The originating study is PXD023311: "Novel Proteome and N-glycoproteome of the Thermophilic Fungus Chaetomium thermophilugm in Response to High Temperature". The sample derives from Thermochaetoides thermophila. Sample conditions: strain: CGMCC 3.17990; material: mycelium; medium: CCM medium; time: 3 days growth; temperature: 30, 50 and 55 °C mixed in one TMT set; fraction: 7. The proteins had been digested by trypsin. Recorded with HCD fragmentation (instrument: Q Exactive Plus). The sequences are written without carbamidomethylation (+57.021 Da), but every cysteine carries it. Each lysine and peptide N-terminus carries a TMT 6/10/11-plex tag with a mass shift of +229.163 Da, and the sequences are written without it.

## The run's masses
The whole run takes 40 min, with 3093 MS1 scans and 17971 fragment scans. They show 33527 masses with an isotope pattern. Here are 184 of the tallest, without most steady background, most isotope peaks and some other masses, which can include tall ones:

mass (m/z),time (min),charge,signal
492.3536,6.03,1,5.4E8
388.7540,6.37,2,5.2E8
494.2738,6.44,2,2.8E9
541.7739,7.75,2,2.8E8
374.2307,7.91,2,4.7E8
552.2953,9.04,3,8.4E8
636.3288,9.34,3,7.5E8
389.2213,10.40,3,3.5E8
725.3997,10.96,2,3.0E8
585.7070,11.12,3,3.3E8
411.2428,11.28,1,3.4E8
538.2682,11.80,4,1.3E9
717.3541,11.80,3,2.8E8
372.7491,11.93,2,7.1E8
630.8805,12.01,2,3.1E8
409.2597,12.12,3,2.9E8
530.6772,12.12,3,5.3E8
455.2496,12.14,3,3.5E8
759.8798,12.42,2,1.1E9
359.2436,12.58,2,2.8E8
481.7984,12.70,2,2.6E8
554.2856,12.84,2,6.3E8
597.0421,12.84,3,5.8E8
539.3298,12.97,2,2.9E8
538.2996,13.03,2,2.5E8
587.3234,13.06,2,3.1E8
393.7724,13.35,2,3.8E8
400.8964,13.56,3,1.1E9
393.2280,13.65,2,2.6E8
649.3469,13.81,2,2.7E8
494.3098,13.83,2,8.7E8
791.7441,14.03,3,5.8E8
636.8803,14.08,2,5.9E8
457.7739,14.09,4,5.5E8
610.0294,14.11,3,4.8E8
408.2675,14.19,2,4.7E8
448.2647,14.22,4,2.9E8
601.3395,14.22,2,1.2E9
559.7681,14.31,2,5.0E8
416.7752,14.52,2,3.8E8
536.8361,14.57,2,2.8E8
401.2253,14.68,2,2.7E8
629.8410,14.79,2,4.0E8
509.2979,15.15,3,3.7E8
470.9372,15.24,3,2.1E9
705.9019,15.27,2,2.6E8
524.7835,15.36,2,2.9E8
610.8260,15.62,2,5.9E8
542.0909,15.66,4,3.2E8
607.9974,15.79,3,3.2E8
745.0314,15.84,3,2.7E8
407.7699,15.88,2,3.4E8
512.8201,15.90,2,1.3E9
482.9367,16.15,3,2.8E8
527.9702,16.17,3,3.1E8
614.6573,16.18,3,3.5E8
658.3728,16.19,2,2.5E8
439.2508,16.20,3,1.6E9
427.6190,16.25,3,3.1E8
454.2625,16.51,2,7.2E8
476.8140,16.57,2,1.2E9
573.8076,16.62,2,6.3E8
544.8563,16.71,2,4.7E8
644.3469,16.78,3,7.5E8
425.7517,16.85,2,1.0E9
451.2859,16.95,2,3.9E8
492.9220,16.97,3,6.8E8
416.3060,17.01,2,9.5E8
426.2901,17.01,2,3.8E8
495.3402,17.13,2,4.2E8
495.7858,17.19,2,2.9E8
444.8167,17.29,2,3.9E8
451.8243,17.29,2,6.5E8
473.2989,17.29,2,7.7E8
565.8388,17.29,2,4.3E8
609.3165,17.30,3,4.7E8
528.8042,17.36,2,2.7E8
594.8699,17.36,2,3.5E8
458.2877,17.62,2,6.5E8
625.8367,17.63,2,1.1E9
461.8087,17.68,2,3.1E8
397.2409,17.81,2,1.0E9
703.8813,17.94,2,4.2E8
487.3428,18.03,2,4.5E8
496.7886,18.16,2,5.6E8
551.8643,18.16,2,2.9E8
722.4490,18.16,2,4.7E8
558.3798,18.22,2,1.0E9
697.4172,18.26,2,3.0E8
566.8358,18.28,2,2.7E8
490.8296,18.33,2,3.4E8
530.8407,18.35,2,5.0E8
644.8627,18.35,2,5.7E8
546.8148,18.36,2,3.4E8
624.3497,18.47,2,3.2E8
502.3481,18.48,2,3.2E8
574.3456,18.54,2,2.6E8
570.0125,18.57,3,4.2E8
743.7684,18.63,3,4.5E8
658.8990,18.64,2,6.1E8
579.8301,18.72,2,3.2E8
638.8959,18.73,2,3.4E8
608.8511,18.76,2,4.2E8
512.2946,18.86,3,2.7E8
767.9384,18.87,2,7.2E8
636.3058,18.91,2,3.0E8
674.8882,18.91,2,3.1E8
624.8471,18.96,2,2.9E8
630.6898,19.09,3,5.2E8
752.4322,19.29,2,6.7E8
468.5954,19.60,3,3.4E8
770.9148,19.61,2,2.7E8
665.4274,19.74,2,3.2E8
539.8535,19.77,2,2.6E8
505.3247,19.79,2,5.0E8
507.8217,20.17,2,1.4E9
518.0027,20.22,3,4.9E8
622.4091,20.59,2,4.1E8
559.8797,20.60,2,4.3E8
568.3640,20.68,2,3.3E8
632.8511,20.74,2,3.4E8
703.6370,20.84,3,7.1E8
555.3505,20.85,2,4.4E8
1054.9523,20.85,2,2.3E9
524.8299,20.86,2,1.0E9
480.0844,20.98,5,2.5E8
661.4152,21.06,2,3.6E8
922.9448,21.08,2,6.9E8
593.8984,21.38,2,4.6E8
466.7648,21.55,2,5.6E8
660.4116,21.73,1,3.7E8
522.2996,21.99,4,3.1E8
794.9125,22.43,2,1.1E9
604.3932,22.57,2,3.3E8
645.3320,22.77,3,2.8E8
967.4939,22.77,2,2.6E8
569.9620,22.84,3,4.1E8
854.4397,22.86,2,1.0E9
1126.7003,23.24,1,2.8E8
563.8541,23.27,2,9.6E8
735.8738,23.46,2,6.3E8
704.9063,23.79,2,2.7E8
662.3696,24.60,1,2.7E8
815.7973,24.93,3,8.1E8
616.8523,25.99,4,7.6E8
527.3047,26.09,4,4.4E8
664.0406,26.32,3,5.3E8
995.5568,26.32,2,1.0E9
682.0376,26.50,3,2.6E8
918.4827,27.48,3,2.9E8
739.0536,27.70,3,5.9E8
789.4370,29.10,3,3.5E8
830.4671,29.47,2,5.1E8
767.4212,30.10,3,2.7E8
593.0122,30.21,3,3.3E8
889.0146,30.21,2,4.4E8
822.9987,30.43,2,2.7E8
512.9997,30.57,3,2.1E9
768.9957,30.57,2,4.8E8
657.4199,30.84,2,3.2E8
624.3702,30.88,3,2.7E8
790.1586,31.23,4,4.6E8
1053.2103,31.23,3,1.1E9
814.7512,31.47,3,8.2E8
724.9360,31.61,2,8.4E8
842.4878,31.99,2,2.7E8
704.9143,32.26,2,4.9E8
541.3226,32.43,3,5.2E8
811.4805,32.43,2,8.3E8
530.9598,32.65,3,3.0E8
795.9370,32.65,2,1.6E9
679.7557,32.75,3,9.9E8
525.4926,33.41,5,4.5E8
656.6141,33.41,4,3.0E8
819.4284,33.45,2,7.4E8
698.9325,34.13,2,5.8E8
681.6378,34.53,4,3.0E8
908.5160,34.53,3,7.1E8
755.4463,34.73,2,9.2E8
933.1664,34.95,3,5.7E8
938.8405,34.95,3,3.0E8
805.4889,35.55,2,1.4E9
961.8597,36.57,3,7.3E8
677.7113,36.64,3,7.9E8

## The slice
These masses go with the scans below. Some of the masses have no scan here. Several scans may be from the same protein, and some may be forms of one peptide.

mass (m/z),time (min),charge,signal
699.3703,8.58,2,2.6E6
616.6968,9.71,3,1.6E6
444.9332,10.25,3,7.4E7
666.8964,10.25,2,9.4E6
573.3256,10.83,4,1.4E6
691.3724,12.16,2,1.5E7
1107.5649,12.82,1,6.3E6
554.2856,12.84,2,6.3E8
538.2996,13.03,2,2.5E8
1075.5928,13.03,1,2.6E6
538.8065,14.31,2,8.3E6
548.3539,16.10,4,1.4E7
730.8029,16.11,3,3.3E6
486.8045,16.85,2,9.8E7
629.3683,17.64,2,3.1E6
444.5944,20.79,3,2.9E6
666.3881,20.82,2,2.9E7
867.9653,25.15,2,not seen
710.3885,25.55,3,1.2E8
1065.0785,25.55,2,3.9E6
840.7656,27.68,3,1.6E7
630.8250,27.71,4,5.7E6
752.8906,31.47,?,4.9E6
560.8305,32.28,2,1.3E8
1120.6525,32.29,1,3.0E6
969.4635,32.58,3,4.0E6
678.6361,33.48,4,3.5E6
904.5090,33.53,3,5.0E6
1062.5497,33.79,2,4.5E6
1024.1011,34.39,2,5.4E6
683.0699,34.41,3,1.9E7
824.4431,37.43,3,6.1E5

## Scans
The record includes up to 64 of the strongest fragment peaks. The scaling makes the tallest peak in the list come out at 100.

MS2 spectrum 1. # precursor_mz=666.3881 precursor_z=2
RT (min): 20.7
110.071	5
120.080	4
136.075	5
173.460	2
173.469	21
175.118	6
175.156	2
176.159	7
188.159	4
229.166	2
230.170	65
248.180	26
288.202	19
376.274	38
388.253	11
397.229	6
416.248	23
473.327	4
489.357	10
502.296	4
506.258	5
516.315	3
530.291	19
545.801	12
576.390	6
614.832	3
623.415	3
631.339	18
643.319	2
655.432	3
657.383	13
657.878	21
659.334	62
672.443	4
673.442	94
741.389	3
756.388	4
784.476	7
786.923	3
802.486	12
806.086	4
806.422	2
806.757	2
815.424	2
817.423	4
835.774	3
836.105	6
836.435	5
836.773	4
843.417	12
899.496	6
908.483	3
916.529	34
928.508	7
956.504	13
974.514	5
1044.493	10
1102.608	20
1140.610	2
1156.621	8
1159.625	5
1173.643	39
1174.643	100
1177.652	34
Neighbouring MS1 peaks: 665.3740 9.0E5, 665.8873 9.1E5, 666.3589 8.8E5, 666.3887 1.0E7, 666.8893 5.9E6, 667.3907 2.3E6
Likeliest peptide: WNEPSIK
Match confidence: 0.99
Peak assignments: 230.170: whole tag; 376.274: y1; 388.253: a1; 416.248: b1; 489.357: y2; 502.296: a2; 530.291: b2; 576.390: y3; 631.339: a3; 655.432: y4-H2O; 657.383: prec-H2O++; 657.878: prec-NH3++; 659.334: b3; 673.442: y4; 756.388: b4; 784.476: y5-H2O; 802.486: y5; 815.424: a5; 843.417: b5; 899.496: y6-NH3; 916.529: y6; 928.508: a6; 956.504: b6

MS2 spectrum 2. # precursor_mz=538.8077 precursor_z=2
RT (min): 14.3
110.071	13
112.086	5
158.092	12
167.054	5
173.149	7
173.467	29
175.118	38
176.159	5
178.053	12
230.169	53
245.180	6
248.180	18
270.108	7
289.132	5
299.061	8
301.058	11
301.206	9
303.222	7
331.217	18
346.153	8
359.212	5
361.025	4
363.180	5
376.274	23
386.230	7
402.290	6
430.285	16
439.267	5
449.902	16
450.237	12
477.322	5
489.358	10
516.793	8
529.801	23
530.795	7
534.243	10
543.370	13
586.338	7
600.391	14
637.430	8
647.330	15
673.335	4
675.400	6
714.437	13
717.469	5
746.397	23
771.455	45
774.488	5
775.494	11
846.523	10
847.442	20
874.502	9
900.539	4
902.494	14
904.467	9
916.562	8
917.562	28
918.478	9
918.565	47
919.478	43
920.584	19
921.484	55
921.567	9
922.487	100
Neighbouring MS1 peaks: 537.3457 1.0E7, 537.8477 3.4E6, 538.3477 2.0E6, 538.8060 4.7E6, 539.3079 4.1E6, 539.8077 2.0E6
Likeliest peptide: TVLGNGMR
Match confidence: 0.99
Peak assignments: 112.086: immonium R-NH3; 158.092: y1-NH3; 175.118: y1; 230.169: whole tag; 289.132: y2-NH3; 303.222: a1; 331.217: b1; 346.153: y3-NH3; 363.180: y3; 402.290: a2; 430.285: b2; 529.801: prec-H2O++; 534.243: y5; 543.370: b3; 600.391: b4; 647.330: y6; 714.437: b5; 746.397: y7; 771.455: b6; 874.502: a7; 902.494: b7

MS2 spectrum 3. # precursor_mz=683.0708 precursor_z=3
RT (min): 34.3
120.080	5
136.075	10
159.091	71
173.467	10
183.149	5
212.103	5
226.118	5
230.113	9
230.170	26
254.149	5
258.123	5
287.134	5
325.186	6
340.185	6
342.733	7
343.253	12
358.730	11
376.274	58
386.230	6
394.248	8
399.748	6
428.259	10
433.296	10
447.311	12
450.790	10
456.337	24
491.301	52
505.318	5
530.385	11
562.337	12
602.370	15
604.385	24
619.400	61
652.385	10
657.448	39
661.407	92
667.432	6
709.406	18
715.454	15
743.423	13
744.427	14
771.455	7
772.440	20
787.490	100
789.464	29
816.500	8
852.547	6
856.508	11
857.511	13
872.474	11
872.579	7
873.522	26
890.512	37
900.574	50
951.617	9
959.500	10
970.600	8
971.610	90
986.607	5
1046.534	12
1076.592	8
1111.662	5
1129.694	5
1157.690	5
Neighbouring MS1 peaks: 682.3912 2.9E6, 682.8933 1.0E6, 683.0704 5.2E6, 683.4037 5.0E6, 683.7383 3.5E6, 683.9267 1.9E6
Likeliest peptide: IIYPALAWTQGLDK
Match confidence: 0.99
Peak assignments: 136.075: immonium Y; 159.091: immonium W; 212.103: int. TQ-H2O; 230.113: int. TQ; 230.170: whole tag; 258.123: int. AW; 287.134: int. TQG; 343.253: b1; 376.274: y1; 386.230: y5-H2O++; 456.337: b2; 491.301: y2; 604.385: y3; 619.400: b3; 661.407: y4; 771.455: y5-H2O; 772.440: y5-NH3; 787.490: b5; 789.464: y5; 872.579: a6; 890.512: y6; 900.574: b6; 971.610: b7; 1076.592: y7; 1129.694: a8; 1157.690: b8

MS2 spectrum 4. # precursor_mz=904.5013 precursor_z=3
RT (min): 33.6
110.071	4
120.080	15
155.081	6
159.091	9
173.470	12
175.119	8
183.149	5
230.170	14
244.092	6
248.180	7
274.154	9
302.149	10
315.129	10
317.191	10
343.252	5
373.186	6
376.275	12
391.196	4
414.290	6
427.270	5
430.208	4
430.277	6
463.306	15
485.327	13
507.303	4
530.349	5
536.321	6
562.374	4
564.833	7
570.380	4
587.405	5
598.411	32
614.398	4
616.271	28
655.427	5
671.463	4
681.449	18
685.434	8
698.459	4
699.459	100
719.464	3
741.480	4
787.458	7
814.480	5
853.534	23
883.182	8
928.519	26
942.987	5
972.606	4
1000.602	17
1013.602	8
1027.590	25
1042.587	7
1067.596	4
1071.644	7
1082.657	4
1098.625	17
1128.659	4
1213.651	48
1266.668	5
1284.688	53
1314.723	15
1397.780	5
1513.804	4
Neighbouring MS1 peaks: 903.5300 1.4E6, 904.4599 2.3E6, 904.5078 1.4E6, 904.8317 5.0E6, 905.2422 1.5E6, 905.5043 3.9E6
Likeliest peptide: LAALTPGFAGADIAN[Deamidated]AVNEAALIAAR
Match confidence: 0.90
Peak assignments: 120.080: immonium F; 155.081: int. PG; 175.119: y1; 230.170: whole tag; 244.092: int. NE; 302.149: int. PGF; 315.129: int. NEA; 317.191: y3; 343.252: b1; 373.186: int. PGFA; 414.290: b2; 430.208: int. PGFAG; 430.277: y4; 485.327: b3; 598.411: b4; 614.398: y6; 671.463: a5; 681.449: b5-H2O; 685.434: y7; 699.459: b5; 814.480: y8; 853.534: b7; 928.519: y9; 972.606: a8; 1000.602: b8; 1027.590: y10; 1071.644: b9; 1098.625: y11; 1128.659: b10; 1213.651: y12; 1266.668: y13-H2O; 1284.688: y13; 1314.723: b12; 1397.780: y14

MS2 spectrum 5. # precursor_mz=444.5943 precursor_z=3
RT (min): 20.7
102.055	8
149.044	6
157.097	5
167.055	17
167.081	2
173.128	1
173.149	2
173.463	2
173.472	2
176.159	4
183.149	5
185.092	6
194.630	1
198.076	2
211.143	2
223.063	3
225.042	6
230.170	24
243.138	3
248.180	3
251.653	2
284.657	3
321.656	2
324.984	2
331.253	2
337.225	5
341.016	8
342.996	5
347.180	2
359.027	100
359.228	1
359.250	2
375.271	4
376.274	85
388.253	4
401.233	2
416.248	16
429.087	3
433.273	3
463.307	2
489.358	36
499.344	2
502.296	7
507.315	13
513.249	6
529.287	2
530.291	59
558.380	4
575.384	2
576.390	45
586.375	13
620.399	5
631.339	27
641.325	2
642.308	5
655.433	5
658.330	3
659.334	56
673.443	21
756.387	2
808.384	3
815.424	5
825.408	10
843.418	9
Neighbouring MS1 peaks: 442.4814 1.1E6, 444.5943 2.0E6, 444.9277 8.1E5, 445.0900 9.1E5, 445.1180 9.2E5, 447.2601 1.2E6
Same neutral mass as scan 1, at another charge and at about the same time. The peaks in common include that scan's b2, b3, b4, b5, y1, y2, y3 and y4.
Likeliest peptide: WNEPSIK
Match confidence: 0.99
Peak assignments: 102.055: immonium E; 157.097: int. PS-CO; 167.081: int. PS-H2O; 185.092: int. PS; 230.170: whole tag; 337.225: y4++; 359.250: y1-NH3; 376.274: y1; 388.253: a1; 416.248: b1; 489.358: y2; 502.296: a2; 530.291: b2; 558.380: y3-H2O; 576.390: y3; 631.339: a3; 641.325: b3-H2O; 642.308: b3-NH3; 655.433: y4-H2O; 659.334: b3; 673.443: y4; 756.387: b4; 815.424: a5; 825.408: b5-H2O; 843.418: b5

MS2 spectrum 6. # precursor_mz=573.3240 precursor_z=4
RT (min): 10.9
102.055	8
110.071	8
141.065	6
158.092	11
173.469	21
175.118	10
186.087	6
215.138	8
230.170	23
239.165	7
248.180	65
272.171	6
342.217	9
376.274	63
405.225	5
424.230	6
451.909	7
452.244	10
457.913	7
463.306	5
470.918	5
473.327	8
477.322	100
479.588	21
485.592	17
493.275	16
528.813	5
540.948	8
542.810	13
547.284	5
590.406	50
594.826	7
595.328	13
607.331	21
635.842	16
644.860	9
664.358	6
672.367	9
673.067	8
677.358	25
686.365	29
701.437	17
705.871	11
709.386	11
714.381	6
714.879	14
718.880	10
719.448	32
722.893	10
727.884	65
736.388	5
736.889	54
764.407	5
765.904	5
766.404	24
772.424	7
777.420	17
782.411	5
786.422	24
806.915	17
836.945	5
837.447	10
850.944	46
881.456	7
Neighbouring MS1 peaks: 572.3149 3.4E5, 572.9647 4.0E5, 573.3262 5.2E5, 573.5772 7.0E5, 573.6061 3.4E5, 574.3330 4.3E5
Likeliest peptide: unknown

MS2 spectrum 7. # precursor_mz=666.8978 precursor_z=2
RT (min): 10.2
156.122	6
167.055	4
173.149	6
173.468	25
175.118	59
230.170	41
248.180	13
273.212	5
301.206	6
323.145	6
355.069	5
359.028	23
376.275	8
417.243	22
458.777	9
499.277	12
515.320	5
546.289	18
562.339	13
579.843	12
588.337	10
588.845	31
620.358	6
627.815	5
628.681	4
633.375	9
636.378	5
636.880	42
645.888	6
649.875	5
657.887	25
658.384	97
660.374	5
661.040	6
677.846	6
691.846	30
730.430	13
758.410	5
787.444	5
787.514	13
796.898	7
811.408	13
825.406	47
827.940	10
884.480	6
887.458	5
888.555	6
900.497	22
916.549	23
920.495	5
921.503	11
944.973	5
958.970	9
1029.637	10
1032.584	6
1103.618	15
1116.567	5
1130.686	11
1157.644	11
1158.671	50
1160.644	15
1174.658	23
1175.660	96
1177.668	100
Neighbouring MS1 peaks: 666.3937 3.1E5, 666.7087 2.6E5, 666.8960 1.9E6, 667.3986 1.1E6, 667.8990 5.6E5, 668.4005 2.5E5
Likeliest peptide: AKEELER
Match confidence: 0.95
Peak assignments: 175.118: y1; 230.170: whole tag; 273.212: a1; 301.206: b1; 417.243: y3; 458.777: b4++; 515.320: b5++; 546.289: y4; 579.843: b6++; 657.887: prec-H2O++; 658.384: prec-NH3++; 787.514: b3; 888.555: a4; 916.549: b4; 1029.637: b5; 1032.584: y6; 1130.686: a6; 1158.671: b6

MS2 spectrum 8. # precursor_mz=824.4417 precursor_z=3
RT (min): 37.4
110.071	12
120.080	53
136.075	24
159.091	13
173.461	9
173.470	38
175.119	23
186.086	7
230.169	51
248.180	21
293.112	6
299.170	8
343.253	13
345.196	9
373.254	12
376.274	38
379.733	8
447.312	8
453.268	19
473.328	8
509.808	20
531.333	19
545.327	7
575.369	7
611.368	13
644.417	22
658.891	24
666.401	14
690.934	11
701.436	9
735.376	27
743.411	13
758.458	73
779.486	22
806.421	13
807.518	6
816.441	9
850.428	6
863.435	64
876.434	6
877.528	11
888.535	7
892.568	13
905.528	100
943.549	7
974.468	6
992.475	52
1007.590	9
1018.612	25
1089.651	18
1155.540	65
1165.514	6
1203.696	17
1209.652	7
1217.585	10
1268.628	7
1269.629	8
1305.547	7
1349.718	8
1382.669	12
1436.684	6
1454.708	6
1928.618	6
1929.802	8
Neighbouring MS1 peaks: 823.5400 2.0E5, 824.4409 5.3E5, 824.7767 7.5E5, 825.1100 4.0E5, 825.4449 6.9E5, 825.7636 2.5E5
Likeliest peptide: STIIGGFLANLYEGAGW[Trp->Kynurenin]DVVR
Match confidence: 0.85
Peak assignments: 120.080: immonium F; 136.075: immonium Y; 159.091: immonium W; 175.119: y1; 186.086: int. AN; 230.169: whole tag; 293.112: int. YE; 299.170: int. LAN; 373.254: y3; 531.333: b3; 644.417: b4; 701.436: b5; 735.376: y6; 758.458: b6; 806.421: y7; 863.435: y8; 877.528: a7; 905.528: b7; 974.468: y9-H2O; 992.475: y9; 1018.612: b8; 1089.651: b9; 1155.540: y10; 1203.696: b10; 1268.628: y11; 1269.629: y11 iso1; 1382.669: y12; 1436.684: y13-NH3

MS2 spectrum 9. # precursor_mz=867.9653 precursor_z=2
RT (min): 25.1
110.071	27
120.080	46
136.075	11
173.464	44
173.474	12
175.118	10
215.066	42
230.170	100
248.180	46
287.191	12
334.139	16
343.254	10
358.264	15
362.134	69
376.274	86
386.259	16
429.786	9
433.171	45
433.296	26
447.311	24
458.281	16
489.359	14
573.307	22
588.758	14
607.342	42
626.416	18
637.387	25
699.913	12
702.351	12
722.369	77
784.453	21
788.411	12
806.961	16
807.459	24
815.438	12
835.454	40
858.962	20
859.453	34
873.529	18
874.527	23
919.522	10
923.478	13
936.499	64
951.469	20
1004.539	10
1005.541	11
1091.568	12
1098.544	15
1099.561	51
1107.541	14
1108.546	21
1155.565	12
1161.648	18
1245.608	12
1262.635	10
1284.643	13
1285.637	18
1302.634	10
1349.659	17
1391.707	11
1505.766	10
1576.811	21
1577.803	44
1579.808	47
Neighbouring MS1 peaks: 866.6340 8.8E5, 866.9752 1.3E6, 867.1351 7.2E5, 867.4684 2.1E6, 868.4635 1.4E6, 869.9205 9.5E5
Likeliest peptide: GVSGNSGYFGFGK
Match confidence: 0.99
Peak assignments: 120.080: immonium F; 136.075: immonium Y; 230.170: whole tag; 287.191: b1; 358.264: a2; 376.274: y1; 386.259: b2; 433.296: y2; 637.387: y4; 784.453: y5; 788.411: b7; 858.962: prec-H2O++; 859.453: prec-NH3++; 923.478: a8; 951.469: b8; 1004.539: y7; 1005.541: y7 iso1; 1091.568: y8; 1098.544: b9; 1155.565: b10; 1245.608: y10-NH3; 1262.635: y10; 1302.634: b11; 1349.659: y11

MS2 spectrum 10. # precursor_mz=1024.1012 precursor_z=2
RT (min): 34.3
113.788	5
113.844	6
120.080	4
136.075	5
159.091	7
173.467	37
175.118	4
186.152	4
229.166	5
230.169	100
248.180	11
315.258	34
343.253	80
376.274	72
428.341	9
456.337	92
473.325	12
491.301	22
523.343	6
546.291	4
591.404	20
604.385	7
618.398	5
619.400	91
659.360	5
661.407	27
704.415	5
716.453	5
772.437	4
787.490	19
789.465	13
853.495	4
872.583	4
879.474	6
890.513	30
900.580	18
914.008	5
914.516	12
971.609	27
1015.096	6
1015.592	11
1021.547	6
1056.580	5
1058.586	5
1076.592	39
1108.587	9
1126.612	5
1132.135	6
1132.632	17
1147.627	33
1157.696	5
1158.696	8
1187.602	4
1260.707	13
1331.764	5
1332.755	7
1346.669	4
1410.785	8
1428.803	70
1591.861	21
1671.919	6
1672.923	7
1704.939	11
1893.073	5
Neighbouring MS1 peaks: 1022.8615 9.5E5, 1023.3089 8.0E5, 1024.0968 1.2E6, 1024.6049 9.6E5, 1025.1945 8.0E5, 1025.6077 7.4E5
Same neutral mass as scan 3, in a different charge state and at about the same time. The peaks in common include that scan's b8, y1, y2, y3, y4, y5, y6 and y7.
Likeliest peptide: IIYPALAWTQGLDK
Match confidence: 0.99
Peak assignments: 136.075: immonium Y; 159.091: immonium W; 230.169: whole tag; 315.258: a1; 343.253: b1; 376.274: y1; 428.341: a2; 456.337: b2; 491.301: y2; 591.404: a3; 604.385: y3; 619.400: b3; 661.407: y4; 716.453: b4; 772.437: y5-NH3; 787.490: b5; 789.465: y5; 872.583: a6; 890.513: y6; 900.580: b6; 971.609: b7; 1015.096: prec-H2O++; 1015.592: prec-NH3++; 1058.586: y7-H2O; 1076.592: y7; 1147.627: y8; 1157.696: b8; 1260.707: y9; 1410.785: y11-H2O; 1428.803: y11; 1591.861: y12; 1671.919: b13; 1672.923: b13 iso1; 1704.939: y13

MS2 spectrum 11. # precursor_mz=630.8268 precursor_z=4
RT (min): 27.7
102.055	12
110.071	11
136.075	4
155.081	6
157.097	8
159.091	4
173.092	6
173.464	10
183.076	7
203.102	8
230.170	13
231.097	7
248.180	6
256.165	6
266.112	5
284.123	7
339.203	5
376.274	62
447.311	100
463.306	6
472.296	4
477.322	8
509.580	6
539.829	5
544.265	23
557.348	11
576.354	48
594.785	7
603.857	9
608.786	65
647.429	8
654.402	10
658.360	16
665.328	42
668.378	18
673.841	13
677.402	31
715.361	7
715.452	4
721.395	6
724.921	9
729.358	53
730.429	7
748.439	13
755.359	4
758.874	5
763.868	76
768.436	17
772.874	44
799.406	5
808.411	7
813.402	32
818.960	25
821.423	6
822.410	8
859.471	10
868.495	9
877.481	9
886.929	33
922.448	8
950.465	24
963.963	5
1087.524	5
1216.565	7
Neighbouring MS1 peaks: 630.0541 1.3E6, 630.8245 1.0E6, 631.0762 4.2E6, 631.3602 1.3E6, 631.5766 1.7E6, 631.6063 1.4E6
Likeliest peptide: ELADYEHELQSVEATEAK
Match confidence: 0.99
Peak assignments: 102.055: immonium E; 110.071: immonium H; 136.075: immonium Y; 155.081: int. AT-H2O; 173.092: int. AT; 203.102: int. TE-CO; 230.170: whole tag; 231.097: int. TE; 339.203: y4++; 376.274: y1; 447.311: y2; 472.296: b2; 544.265: b7++; 576.354: y3; 608.786: b8++; 658.360: b4; 665.328: b9++; 677.402: y4; 729.358: b10++; 730.429: y5-H2O; 748.439: y5; 763.868: b11-H2O++; 772.874: b11++; 813.402: b12-H2O++; 821.423: b5; 822.410: b12++; 859.471: y6-H2O; 877.481: y6; 886.929: b13++; 922.448: b14++; 950.465: b6; 963.963: b15-H2O++; 1087.524: b7; 1216.565: b8

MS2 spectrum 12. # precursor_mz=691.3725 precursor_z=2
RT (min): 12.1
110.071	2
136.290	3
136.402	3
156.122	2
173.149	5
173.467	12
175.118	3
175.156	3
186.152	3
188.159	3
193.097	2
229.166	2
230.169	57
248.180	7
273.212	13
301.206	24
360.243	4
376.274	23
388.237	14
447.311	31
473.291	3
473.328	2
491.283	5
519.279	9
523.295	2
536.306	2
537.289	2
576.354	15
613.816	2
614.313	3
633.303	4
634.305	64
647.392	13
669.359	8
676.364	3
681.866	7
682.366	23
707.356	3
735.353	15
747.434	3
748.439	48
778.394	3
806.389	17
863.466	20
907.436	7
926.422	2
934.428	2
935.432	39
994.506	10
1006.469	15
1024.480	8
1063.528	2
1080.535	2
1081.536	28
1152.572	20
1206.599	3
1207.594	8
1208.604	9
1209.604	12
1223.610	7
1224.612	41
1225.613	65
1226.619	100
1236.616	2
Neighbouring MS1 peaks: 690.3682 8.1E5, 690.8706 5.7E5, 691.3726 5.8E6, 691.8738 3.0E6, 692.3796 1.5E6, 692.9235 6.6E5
Likeliest peptide: ASMDTAEAK
Match confidence: 0.99
Peak assignments: 230.169: whole tag; 273.212: a1; 301.206: b1; 360.243: a2; 376.274: y1; 388.237: b2; 447.311: y2; 491.283: a3; 519.279: b3; 576.354: y3; 634.305: b4; 647.392: y4; 682.366: prec-H2O++; 707.356: a5; 735.353: b5; 748.439: y5; 778.394: a6; 806.389: b6; 863.466: y6; 907.436: a7; 935.432: b7; 994.506: y7; 1006.469: b8; 1063.528: y8-H2O; 1081.536: y8

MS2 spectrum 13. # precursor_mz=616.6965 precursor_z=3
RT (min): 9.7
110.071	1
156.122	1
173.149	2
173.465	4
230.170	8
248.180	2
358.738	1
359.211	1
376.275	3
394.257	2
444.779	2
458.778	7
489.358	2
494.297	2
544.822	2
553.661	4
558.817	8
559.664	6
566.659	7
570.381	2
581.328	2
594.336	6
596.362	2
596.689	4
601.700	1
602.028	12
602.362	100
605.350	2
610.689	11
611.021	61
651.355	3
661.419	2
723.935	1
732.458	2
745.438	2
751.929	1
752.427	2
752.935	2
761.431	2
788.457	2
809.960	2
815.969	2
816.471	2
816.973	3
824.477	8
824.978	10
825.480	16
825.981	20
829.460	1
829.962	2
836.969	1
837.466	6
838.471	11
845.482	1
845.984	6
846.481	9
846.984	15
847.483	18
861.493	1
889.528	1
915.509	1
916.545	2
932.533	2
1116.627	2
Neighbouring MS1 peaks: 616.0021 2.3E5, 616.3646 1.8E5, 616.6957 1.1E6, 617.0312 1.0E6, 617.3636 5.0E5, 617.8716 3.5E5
Likeliest peptide: EKAEAEAREK
Match confidence: 0.99
Peak assignments: 230.170: whole tag; 358.738: b2++; 359.211: b1; 376.275: y1; 394.257: b3++; 458.778: b4++; 494.297: b5++; 558.817: b6++; 594.336: b7++; 610.689: prec-H2O+++; 611.021: prec-NH3+++; 661.419: y3; 732.458: y4; 745.438: y9++; 861.493: y5; 915.509: y6-NH3; 916.545: b4; 932.533: y6; 1116.627: b6

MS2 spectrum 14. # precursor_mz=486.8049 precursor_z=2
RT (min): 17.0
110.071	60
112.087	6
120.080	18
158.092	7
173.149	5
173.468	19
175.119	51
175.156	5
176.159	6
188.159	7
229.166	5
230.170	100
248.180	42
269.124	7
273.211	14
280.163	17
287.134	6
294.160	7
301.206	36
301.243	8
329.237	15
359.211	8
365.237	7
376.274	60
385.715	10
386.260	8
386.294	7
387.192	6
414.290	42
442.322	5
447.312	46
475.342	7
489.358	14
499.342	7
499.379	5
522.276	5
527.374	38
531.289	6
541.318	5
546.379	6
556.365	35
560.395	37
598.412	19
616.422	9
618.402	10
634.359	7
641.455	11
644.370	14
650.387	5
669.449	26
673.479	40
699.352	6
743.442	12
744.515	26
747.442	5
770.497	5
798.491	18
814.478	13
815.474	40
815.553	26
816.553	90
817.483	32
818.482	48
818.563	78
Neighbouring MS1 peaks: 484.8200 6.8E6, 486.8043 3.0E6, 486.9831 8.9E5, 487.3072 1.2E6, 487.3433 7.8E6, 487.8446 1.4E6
Likeliest peptide: VIGGLER
Match confidence: 0.90
Peak assignments: 112.087: immonium R-NH3; 158.092: y1-NH3; 175.119: y1; 230.170: whole tag; 287.134: y2-NH3; 301.243: a1; 329.237: b1; 442.322: b2; 499.342: b3; 531.289: y5; 556.365: b4; 641.455: a5; 644.370: y6; 669.449: b5; 770.497: a6; 798.491: b6

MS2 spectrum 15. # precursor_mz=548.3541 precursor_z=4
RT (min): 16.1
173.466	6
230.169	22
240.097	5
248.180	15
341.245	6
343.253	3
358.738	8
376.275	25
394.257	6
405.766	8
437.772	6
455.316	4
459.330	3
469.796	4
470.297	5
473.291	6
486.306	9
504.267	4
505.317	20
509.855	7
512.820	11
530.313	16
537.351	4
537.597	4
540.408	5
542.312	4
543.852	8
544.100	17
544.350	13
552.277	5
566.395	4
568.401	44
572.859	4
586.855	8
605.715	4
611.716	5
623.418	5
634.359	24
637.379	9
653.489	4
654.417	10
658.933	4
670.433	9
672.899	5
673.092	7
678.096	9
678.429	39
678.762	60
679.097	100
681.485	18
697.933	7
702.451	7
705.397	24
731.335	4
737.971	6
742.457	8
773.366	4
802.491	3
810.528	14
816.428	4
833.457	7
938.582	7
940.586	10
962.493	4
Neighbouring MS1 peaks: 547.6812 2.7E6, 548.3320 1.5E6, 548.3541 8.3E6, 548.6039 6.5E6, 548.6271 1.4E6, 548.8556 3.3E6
Likeliest peptide: KEASANLTALKK
Match confidence: 0.99
Peak assignments: 230.169: whole tag; 358.738: b2++; 376.275: y1; 394.257: b3++; 437.772: b4++; 459.330: y4++; 473.291: b5++; 509.855: y5++; 530.313: b6++; 543.852: prec-H2O++++; 544.100: prec-NH3++++; 544.350: prec-NH3++++ iso1; 566.395: y6++; 586.855: b7++; 605.715: b11+++; 623.418: y7++; 637.379: b8++; 658.933: y8++; 672.899: b9++; 702.451: y9++; 737.971: y10++; 802.491: y11++

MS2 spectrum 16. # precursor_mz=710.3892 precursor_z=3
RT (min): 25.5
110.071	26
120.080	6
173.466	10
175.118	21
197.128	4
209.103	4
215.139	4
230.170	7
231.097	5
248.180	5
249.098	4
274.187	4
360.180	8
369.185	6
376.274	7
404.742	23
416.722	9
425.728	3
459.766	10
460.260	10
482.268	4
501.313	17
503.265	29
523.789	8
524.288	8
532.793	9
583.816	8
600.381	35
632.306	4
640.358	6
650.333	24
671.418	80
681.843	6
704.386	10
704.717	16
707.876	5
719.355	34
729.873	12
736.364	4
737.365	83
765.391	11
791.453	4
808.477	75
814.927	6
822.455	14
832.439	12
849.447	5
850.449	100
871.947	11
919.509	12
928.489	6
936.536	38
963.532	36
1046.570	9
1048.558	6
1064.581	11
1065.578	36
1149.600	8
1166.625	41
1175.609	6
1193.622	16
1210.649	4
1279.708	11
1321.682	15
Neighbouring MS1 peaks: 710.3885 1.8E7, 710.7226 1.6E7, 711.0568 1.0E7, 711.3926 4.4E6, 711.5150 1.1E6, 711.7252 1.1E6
Likeliest peptide: SADFSLLTEQHAVNIVR
Match confidence: 0.99
Peak assignments: 110.071: immonium H; 120.080: immonium F; 175.118: y1; 197.128: int. LT-H2O; 209.103: int. HA; 215.139: int. LT; 230.170: whole tag; 231.097: int. TE; 274.187: y2; 404.742: y7++; 460.260: y8-NH3++; 501.313: y4; 503.265: b3; 524.288: y9-H2O++; 583.816: y10++; 600.381: y5; 640.358: y11++; 650.333: b4; 671.418: y6; 704.386: prec-H2O+++; 704.717: prec-NH3+++; 719.355: b5-H2O; 729.873: b11++; 737.365: b5; 765.391: b12++; 791.453: y7-NH3; 808.477: y7; 814.927: b13++; 822.455: a6; 832.439: b6-H2O; 850.449: b6; 871.947: b14++; 919.509: y8-NH3; 928.489: b15++; 936.536: y8; 963.532: b7; 1046.570: b8-H2O; 1048.558: y9-NH3; 1064.581: b8; 1065.578: y9; 1149.600: y10-NH3; 1166.625: y10; 1175.609: b9-H2O; 1193.622: b9; 1279.708: y11; 1321.682: b10

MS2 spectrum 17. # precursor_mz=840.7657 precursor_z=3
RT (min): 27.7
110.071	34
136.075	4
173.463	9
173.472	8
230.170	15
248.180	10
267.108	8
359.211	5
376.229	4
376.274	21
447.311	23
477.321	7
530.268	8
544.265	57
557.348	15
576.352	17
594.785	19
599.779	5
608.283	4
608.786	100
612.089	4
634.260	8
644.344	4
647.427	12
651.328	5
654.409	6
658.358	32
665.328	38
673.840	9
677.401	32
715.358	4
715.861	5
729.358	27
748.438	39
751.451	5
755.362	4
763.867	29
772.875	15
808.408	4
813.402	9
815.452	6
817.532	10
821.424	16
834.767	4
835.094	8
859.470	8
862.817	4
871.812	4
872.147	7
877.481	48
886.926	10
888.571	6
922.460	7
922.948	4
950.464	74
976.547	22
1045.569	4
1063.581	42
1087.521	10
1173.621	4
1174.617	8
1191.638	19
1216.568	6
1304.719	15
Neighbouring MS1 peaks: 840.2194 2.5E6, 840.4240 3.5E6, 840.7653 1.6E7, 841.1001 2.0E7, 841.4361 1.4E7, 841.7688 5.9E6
The same neutral mass as scan 11, in a different charge state and at about the same time. Shared peaks include that scan's b11++, b13++, y1, y2, y3, y4, y5 and y6.
Likeliest peptide: ELADYEHELQSVEATEAK
Match confidence: 0.99
Peak assignments: 110.071: immonium H; 136.075: immonium Y; 230.170: whole tag; 267.108: int. EH; 359.211: b1; 376.274: y1; 447.311: y2; 544.265: b7++; 576.352: y3; 599.779: b8-H2O++; 608.786: b8++; 658.358: b4; 665.328: b9++; 677.401: y4; 729.358: b10++; 748.438: y5; 763.867: b11-H2O++; 772.875: b11++; 813.402: b12-H2O++; 821.424: b5; 834.767: prec-H2O+++; 835.094: prec-NH3+++; 859.470: y6-H2O; 877.481: y6; 886.926: b13++; 950.464: b6; 976.547: y7; 1045.569: y8-H2O; 1063.581: y8; 1087.521: b7; 1173.621: y9-H2O; 1174.617: y9-NH3; 1191.638: y9; 1216.568: b8; 1304.719: y10
Another precursor seems to contribute: VIDPPPPNETSSGIAGLGLTK, 3+, precursor 841.14. Ions: 477.321: y2; 557.348: b3; 647.427: y4; 751.451: b5; 817.532: y6; 888.571: y7

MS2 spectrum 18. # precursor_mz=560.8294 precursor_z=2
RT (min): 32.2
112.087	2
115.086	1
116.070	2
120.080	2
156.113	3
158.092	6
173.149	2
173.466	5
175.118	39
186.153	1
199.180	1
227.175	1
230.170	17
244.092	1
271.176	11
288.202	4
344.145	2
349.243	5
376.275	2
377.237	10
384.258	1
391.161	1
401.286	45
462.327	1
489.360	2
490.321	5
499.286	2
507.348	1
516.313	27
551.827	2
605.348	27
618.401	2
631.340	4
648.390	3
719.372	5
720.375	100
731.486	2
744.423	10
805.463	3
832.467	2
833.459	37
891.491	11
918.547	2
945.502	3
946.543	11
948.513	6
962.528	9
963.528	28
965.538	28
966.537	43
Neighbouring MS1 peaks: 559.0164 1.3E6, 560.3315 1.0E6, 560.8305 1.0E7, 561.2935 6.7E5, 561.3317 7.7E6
Likeliest peptide: FLDDILR
Match confidence: 0.99
Peak assignments: 112.087: immonium R-NH3; 120.080: immonium F; 158.092: y1-NH3; 175.118: y1; 199.180: int. IL-CO; 227.175: int. IL; 230.170: whole tag; 271.176: y2-NH3; 288.202: y2; 344.145: int. LDD; 349.243: a1; 377.237: b1; 384.258: y3-NH3; 401.286: y3; 462.327: a2; 490.321: b2; 499.286: y4-NH3; 516.313: y4; 551.827: prec-H2O++; 605.348: b3; 631.340: y5; 720.375: b4; 744.423: y6; 805.463: a5; 833.459: b5; 918.547: a6; 946.543: b6

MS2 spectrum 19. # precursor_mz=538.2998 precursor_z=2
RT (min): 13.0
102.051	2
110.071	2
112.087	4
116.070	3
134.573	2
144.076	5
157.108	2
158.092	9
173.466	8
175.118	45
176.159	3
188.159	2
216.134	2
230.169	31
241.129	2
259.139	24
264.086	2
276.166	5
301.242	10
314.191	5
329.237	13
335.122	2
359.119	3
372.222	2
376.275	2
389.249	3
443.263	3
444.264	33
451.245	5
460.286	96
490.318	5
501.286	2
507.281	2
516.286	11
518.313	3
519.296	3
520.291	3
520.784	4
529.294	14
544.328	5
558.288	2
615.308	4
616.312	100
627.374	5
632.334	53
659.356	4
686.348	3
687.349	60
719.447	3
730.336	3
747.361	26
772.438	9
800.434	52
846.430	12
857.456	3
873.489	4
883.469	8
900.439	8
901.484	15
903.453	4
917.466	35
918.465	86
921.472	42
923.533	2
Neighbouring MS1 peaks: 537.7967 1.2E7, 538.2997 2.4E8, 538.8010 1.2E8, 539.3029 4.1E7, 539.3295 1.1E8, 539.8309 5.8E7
Likeliest peptide: VDGDALTR
Match confidence: 0.99
Peak assignments: 112.087: immonium R-NH3; 157.108: y1-H2O; 158.092: y1-NH3; 175.118: y1; 230.169: whole tag; 259.139: y2-NH3; 276.166: y2; 301.242: a1; 329.237: b1; 359.119: int. DGDA; 372.222: y3-NH3; 389.249: y3; 443.263: y4-NH3; 444.264: b2; 460.286: y4; 501.286: b3; 529.294: prec-H2O++; 558.288: y5-NH3; 615.308: y6-NH3; 616.312: b4; 632.334: y6; 659.356: a5; 687.349: b5; 730.336: y7-NH3; 747.361: y7; 772.438: a6; 800.434: b6; 873.489: a7; 883.469: b7-H2O; 901.484: b7

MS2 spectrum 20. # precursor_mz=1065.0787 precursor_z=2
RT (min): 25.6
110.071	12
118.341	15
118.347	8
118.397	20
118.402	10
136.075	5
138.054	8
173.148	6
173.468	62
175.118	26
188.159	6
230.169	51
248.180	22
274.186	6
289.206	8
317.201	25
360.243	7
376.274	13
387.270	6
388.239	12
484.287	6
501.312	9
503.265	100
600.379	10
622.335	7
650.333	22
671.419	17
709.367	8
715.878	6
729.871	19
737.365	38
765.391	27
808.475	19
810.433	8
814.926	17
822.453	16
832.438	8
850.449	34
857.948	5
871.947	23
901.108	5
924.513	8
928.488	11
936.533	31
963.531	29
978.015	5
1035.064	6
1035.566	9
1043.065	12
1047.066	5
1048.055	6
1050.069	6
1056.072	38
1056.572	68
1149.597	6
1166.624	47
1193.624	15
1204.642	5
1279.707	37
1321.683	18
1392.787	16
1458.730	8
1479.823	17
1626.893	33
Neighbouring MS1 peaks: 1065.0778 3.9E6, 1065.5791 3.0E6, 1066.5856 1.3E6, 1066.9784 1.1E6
The same neutral mass as scan 16, in a different charge state and at about the same time. Recurring here: that scan's y2, y4, y5, y6, y7, y8, y10 and y11.
Likeliest peptide: SADFSLLTEQHAVNIVR
Match confidence: 0.99
Peak assignments: 110.071: immonium H; 175.118: y1; 230.169: whole tag; 274.186: y2; 289.206: a1; 317.201: b1; 360.243: a2; 387.270: y3; 388.239: b2; 484.287: y4-NH3; 501.312: y4; 503.265: b3; 600.379: y5; 622.335: a4; 650.333: b4; 671.419: y6; 709.367: a5; 729.871: b11++; 737.365: b5; 765.391: b12++; 808.475: y7; 814.926: b13++; 822.453: a6; 832.438: b6-H2O; 850.449: b6; 871.947: b14++; 928.488: b15++; 936.533: y8; 963.531: b7; 978.015: b16++; 1056.072: prec-H2O++; 1056.572: prec-NH3++; 1149.597: y10-NH3; 1166.624: y10; 1193.624: b9; 1279.707: y11; 1321.683: b10; 1392.787: y12; 1458.730: b11; 1479.823: y13; 1626.893: y14

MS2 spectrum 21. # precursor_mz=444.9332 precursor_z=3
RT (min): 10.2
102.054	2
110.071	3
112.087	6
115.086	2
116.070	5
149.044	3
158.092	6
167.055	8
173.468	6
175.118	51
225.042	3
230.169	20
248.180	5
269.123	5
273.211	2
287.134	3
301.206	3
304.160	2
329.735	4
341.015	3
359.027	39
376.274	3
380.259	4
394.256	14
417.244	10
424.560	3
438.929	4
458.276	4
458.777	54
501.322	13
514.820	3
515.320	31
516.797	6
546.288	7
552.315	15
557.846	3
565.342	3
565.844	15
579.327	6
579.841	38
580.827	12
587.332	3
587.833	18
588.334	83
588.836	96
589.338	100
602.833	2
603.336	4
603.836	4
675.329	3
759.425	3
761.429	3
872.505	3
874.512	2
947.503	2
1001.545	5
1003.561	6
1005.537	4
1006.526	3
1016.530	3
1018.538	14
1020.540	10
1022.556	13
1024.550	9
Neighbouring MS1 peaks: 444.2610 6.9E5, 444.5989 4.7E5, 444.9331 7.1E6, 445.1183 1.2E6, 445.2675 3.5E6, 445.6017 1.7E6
Same neutral mass as scan 7, at another charge and at about the same time. The peaks in common include scan 7's b1, b4++, b5++, b6++, y1, y3 and y4.
Likeliest peptide: AKEELER
Match confidence: 0.99
Peak assignments: 102.054: immonium E; 112.087: immonium R-NH3; 158.092: y1-NH3; 175.118: y1; 230.169: whole tag; 273.211: a1; 287.134: y2-NH3; 301.206: b1; 304.160: y2; 329.735: b2++; 394.256: b3++; 417.244: y3; 438.929: prec-H2O+++; 458.777: b4++; 515.320: b5++; 516.797: y6++; 546.288: y4; 579.841: b6++; 675.329: y5

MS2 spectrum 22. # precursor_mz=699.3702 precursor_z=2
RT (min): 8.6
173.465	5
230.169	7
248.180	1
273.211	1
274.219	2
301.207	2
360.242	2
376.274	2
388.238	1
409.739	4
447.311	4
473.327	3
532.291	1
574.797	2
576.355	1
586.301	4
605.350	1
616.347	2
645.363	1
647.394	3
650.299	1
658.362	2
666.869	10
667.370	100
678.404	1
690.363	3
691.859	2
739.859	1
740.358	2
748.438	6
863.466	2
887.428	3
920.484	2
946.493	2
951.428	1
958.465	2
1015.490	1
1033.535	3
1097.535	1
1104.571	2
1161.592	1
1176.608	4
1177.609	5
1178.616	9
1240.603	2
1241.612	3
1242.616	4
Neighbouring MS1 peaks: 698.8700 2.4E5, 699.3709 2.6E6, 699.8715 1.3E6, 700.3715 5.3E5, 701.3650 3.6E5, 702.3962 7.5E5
Compared with scan 12, the neutral mass is about 16.00 Da heavier. The peaks in common include scan 12's b1, b2, y1, y2, y3, y4, y5 and y6. Shifted by that mass: scan 12's b4 to 650.299, b7 to 951.428, y8 to 1097.535.
Likeliest peptide: ASM[Oxidation]DTAEAK
Match confidence: 0.90
Peak assignments: 230.169: whole tag; 273.211: a1; 301.207: b1; 360.242: a2; 376.274: y1; 388.238: b2; 447.311: y2; 576.355: y3; 586.301: b4-CH4SO; 647.394: y4; 650.299: b4; 667.370: prec-CH4SO++; 690.363: prec-H2O++; 748.438: y5; 863.466: y6; 887.428: b7-CH4SO; 951.428: b7; 958.465: b8-CH4SO; 1033.535: y8-CH4SO; 1097.535: y8

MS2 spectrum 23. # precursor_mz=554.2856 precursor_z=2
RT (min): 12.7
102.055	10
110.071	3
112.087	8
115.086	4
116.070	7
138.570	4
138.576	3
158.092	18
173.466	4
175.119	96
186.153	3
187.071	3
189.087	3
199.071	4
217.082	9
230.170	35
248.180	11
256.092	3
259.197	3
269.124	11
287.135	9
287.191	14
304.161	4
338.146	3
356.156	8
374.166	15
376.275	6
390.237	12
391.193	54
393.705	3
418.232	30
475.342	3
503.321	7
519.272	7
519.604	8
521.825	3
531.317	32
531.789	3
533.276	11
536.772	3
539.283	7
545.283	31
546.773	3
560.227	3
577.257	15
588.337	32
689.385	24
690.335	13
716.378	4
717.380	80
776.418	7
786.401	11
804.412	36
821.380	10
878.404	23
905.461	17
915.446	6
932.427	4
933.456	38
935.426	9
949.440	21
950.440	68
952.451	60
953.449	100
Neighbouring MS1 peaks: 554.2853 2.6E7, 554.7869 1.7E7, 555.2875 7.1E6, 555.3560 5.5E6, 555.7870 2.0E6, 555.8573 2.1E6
Likeliest peptide: GMLGESER
Match confidence: 0.99
Peak assignments: 102.055: immonium E; 112.087: immonium R-NH3; 158.092: y1-NH3; 175.119: y1; 187.071: int. GE; 189.087: int. ES-CO; 199.071: int. ES-H2O; 217.082: int. ES; 230.170: whole tag; 259.197: a1; 287.135: y2-NH3; 287.191: b1; 304.161: y2; 374.166: y3-NH3; 390.237: a2; 391.193: y3; 418.232: b2; 503.321: a3; 531.317: b3; 545.283: prec-H2O++; 560.227: y5-NH3; 577.257: y5; 588.337: b4; 689.385: a5; 690.335: y6; 717.380: b5; 776.418: a6; 786.401: b6-H2O; 804.412: b6; 821.380: y7; 905.461: a7; 915.446: b7-H2O; 933.456: b7

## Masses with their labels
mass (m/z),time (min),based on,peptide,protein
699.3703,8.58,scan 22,ASM[Oxidation]DTAEAK,Nuclear segregation protein (Bfr1)-like protein (G0S3P7)
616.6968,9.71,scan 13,EKAEAEAREK,Uncharacterized protein (G0RZI0)
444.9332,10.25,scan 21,AKEELER,Uncharacterized protein (G0RZI0)
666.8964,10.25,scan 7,AKEELER,Uncharacterized protein (G0RZI0)
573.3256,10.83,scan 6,unlabelled,-
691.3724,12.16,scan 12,ASMDTAEAK,Nuclear segregation protein (Bfr1)-like protein (G0S3P7)
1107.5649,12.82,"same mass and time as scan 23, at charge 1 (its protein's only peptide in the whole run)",GMLGESER,40S ribosomal protein s10-like protein (G0RZD8) (rests on one peptide)
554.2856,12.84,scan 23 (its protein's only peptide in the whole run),GMLGESER,40S ribosomal protein s10-like protein (G0RZD8) (rests on one peptide)
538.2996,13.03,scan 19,VDGDALTR,N-acetyltransferase-like protein (G0SG30)
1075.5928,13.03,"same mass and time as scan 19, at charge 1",VDGDALTR,N-acetyltransferase-like protein (G0SG30)
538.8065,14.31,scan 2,TVLGNGMR,arginine--tRNA ligase (G0S8Q1)
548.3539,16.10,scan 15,KEASANLTALKK,Nuclear segregation protein (Bfr1)-like protein (G0S3P7)
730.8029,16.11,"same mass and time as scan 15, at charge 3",KEASANLTALKK,Nuclear segregation protein (Bfr1)-like protein (G0S3P7)
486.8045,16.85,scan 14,VIGGLER,Mitochondrial respiratory chain complexes assembly protein rca1-like protein (G0S820)
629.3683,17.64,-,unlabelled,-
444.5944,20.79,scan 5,WNEPSIK,N-acetyltransferase-like protein (G0SG30)
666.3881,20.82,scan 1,WNEPSIK,N-acetyltransferase-like protein (G0SG30)
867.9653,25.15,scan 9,GVSGNSGYFGFGK,Mitochondrial respiratory chain complexes assembly protein rca1-like protein (G0S820)
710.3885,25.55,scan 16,SADFSLLTEQHAVNIVR,arginine--tRNA ligase (G0S8Q1)
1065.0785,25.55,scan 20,SADFSLLTEQHAVNIVR,arginine--tRNA ligase (G0S8Q1)
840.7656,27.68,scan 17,ELADYEHELQSVEATEAK,N-acetyltransferase-like protein (G0SG30)
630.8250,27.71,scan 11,ELADYEHELQSVEATEAK,N-acetyltransferase-like protein (G0SG30)
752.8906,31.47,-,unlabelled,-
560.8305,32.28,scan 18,FLDDILR,arginine--tRNA ligase (G0S8Q1)
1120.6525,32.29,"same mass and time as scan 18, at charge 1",FLDDILR,arginine--tRNA ligase (G0S8Q1)
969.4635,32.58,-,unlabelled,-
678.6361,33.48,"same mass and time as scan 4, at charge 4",LAALTPGFAGADIAN[Deamidated]AVNEAALIAAR,Mitochondrial respiratory chain complexes assembly protein rca1-like protein (G0S820)
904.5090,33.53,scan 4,LAALTPGFAGADIAN[Deamidated]AVNEAALIAAR,Mitochondrial respiratory chain complexes assembly protein rca1-like protein (G0S820)
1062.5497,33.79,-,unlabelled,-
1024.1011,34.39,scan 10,IIYPALAWTQGLDK,arginine--tRNA ligase (G0S8Q1)
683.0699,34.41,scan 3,IIYPALAWTQGLDK,arginine--tRNA ligase (G0S8Q1)
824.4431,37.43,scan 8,STIIGGFLANLYEGAGW[Trp->Kynurenin]DVVR,arginine--tRNA ligase (G0S8Q1)

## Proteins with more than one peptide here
- Scans 1, 5, 11, 17 and 19: 3 peptides of N-acetyltransferase-like protein (CTHT_0064840, G0SG30, Chaetomium thermophilum). These scans cover residues 24-41, 148-154 and 172-179 of its 185 residues.
- Scans 2, 3, 8, 10, 16, 18 and 20: 5 peptides of arginine--tRNA ligase (CTHT_0039930, G0S8Q1, Chaetomium thermophilum). These scans cover residues 57-70, 180-200, 450-456, 545-561 and 622-629 of its 639 residues.
- Scans 4, 9 and 14: 3 peptides of Mitochondrial respiratory chain complexes assembly protein rca1-like protein (CTHT_0029080, G0S820, Chaetomium thermophilum). These scans cover residues 428-440, 659-684 and 702-708 of its 953 residues.
- Scans 7, 13 and 21: 2 peptides of Uncharacterized protein (CTHT_0003030, G0RZI0, Chaetomium thermophilum). These scans cover residues 371-377 and 551-560 of its 742 residues.
- Scans 12, 15 and 22: 2 peptides of Nuclear segregation protein (Bfr1)-like protein (CTHT_0030150, G0S3P7, Chaetomium thermophilum). These scans cover residues 190-198 and 219-230 of its 506 residues.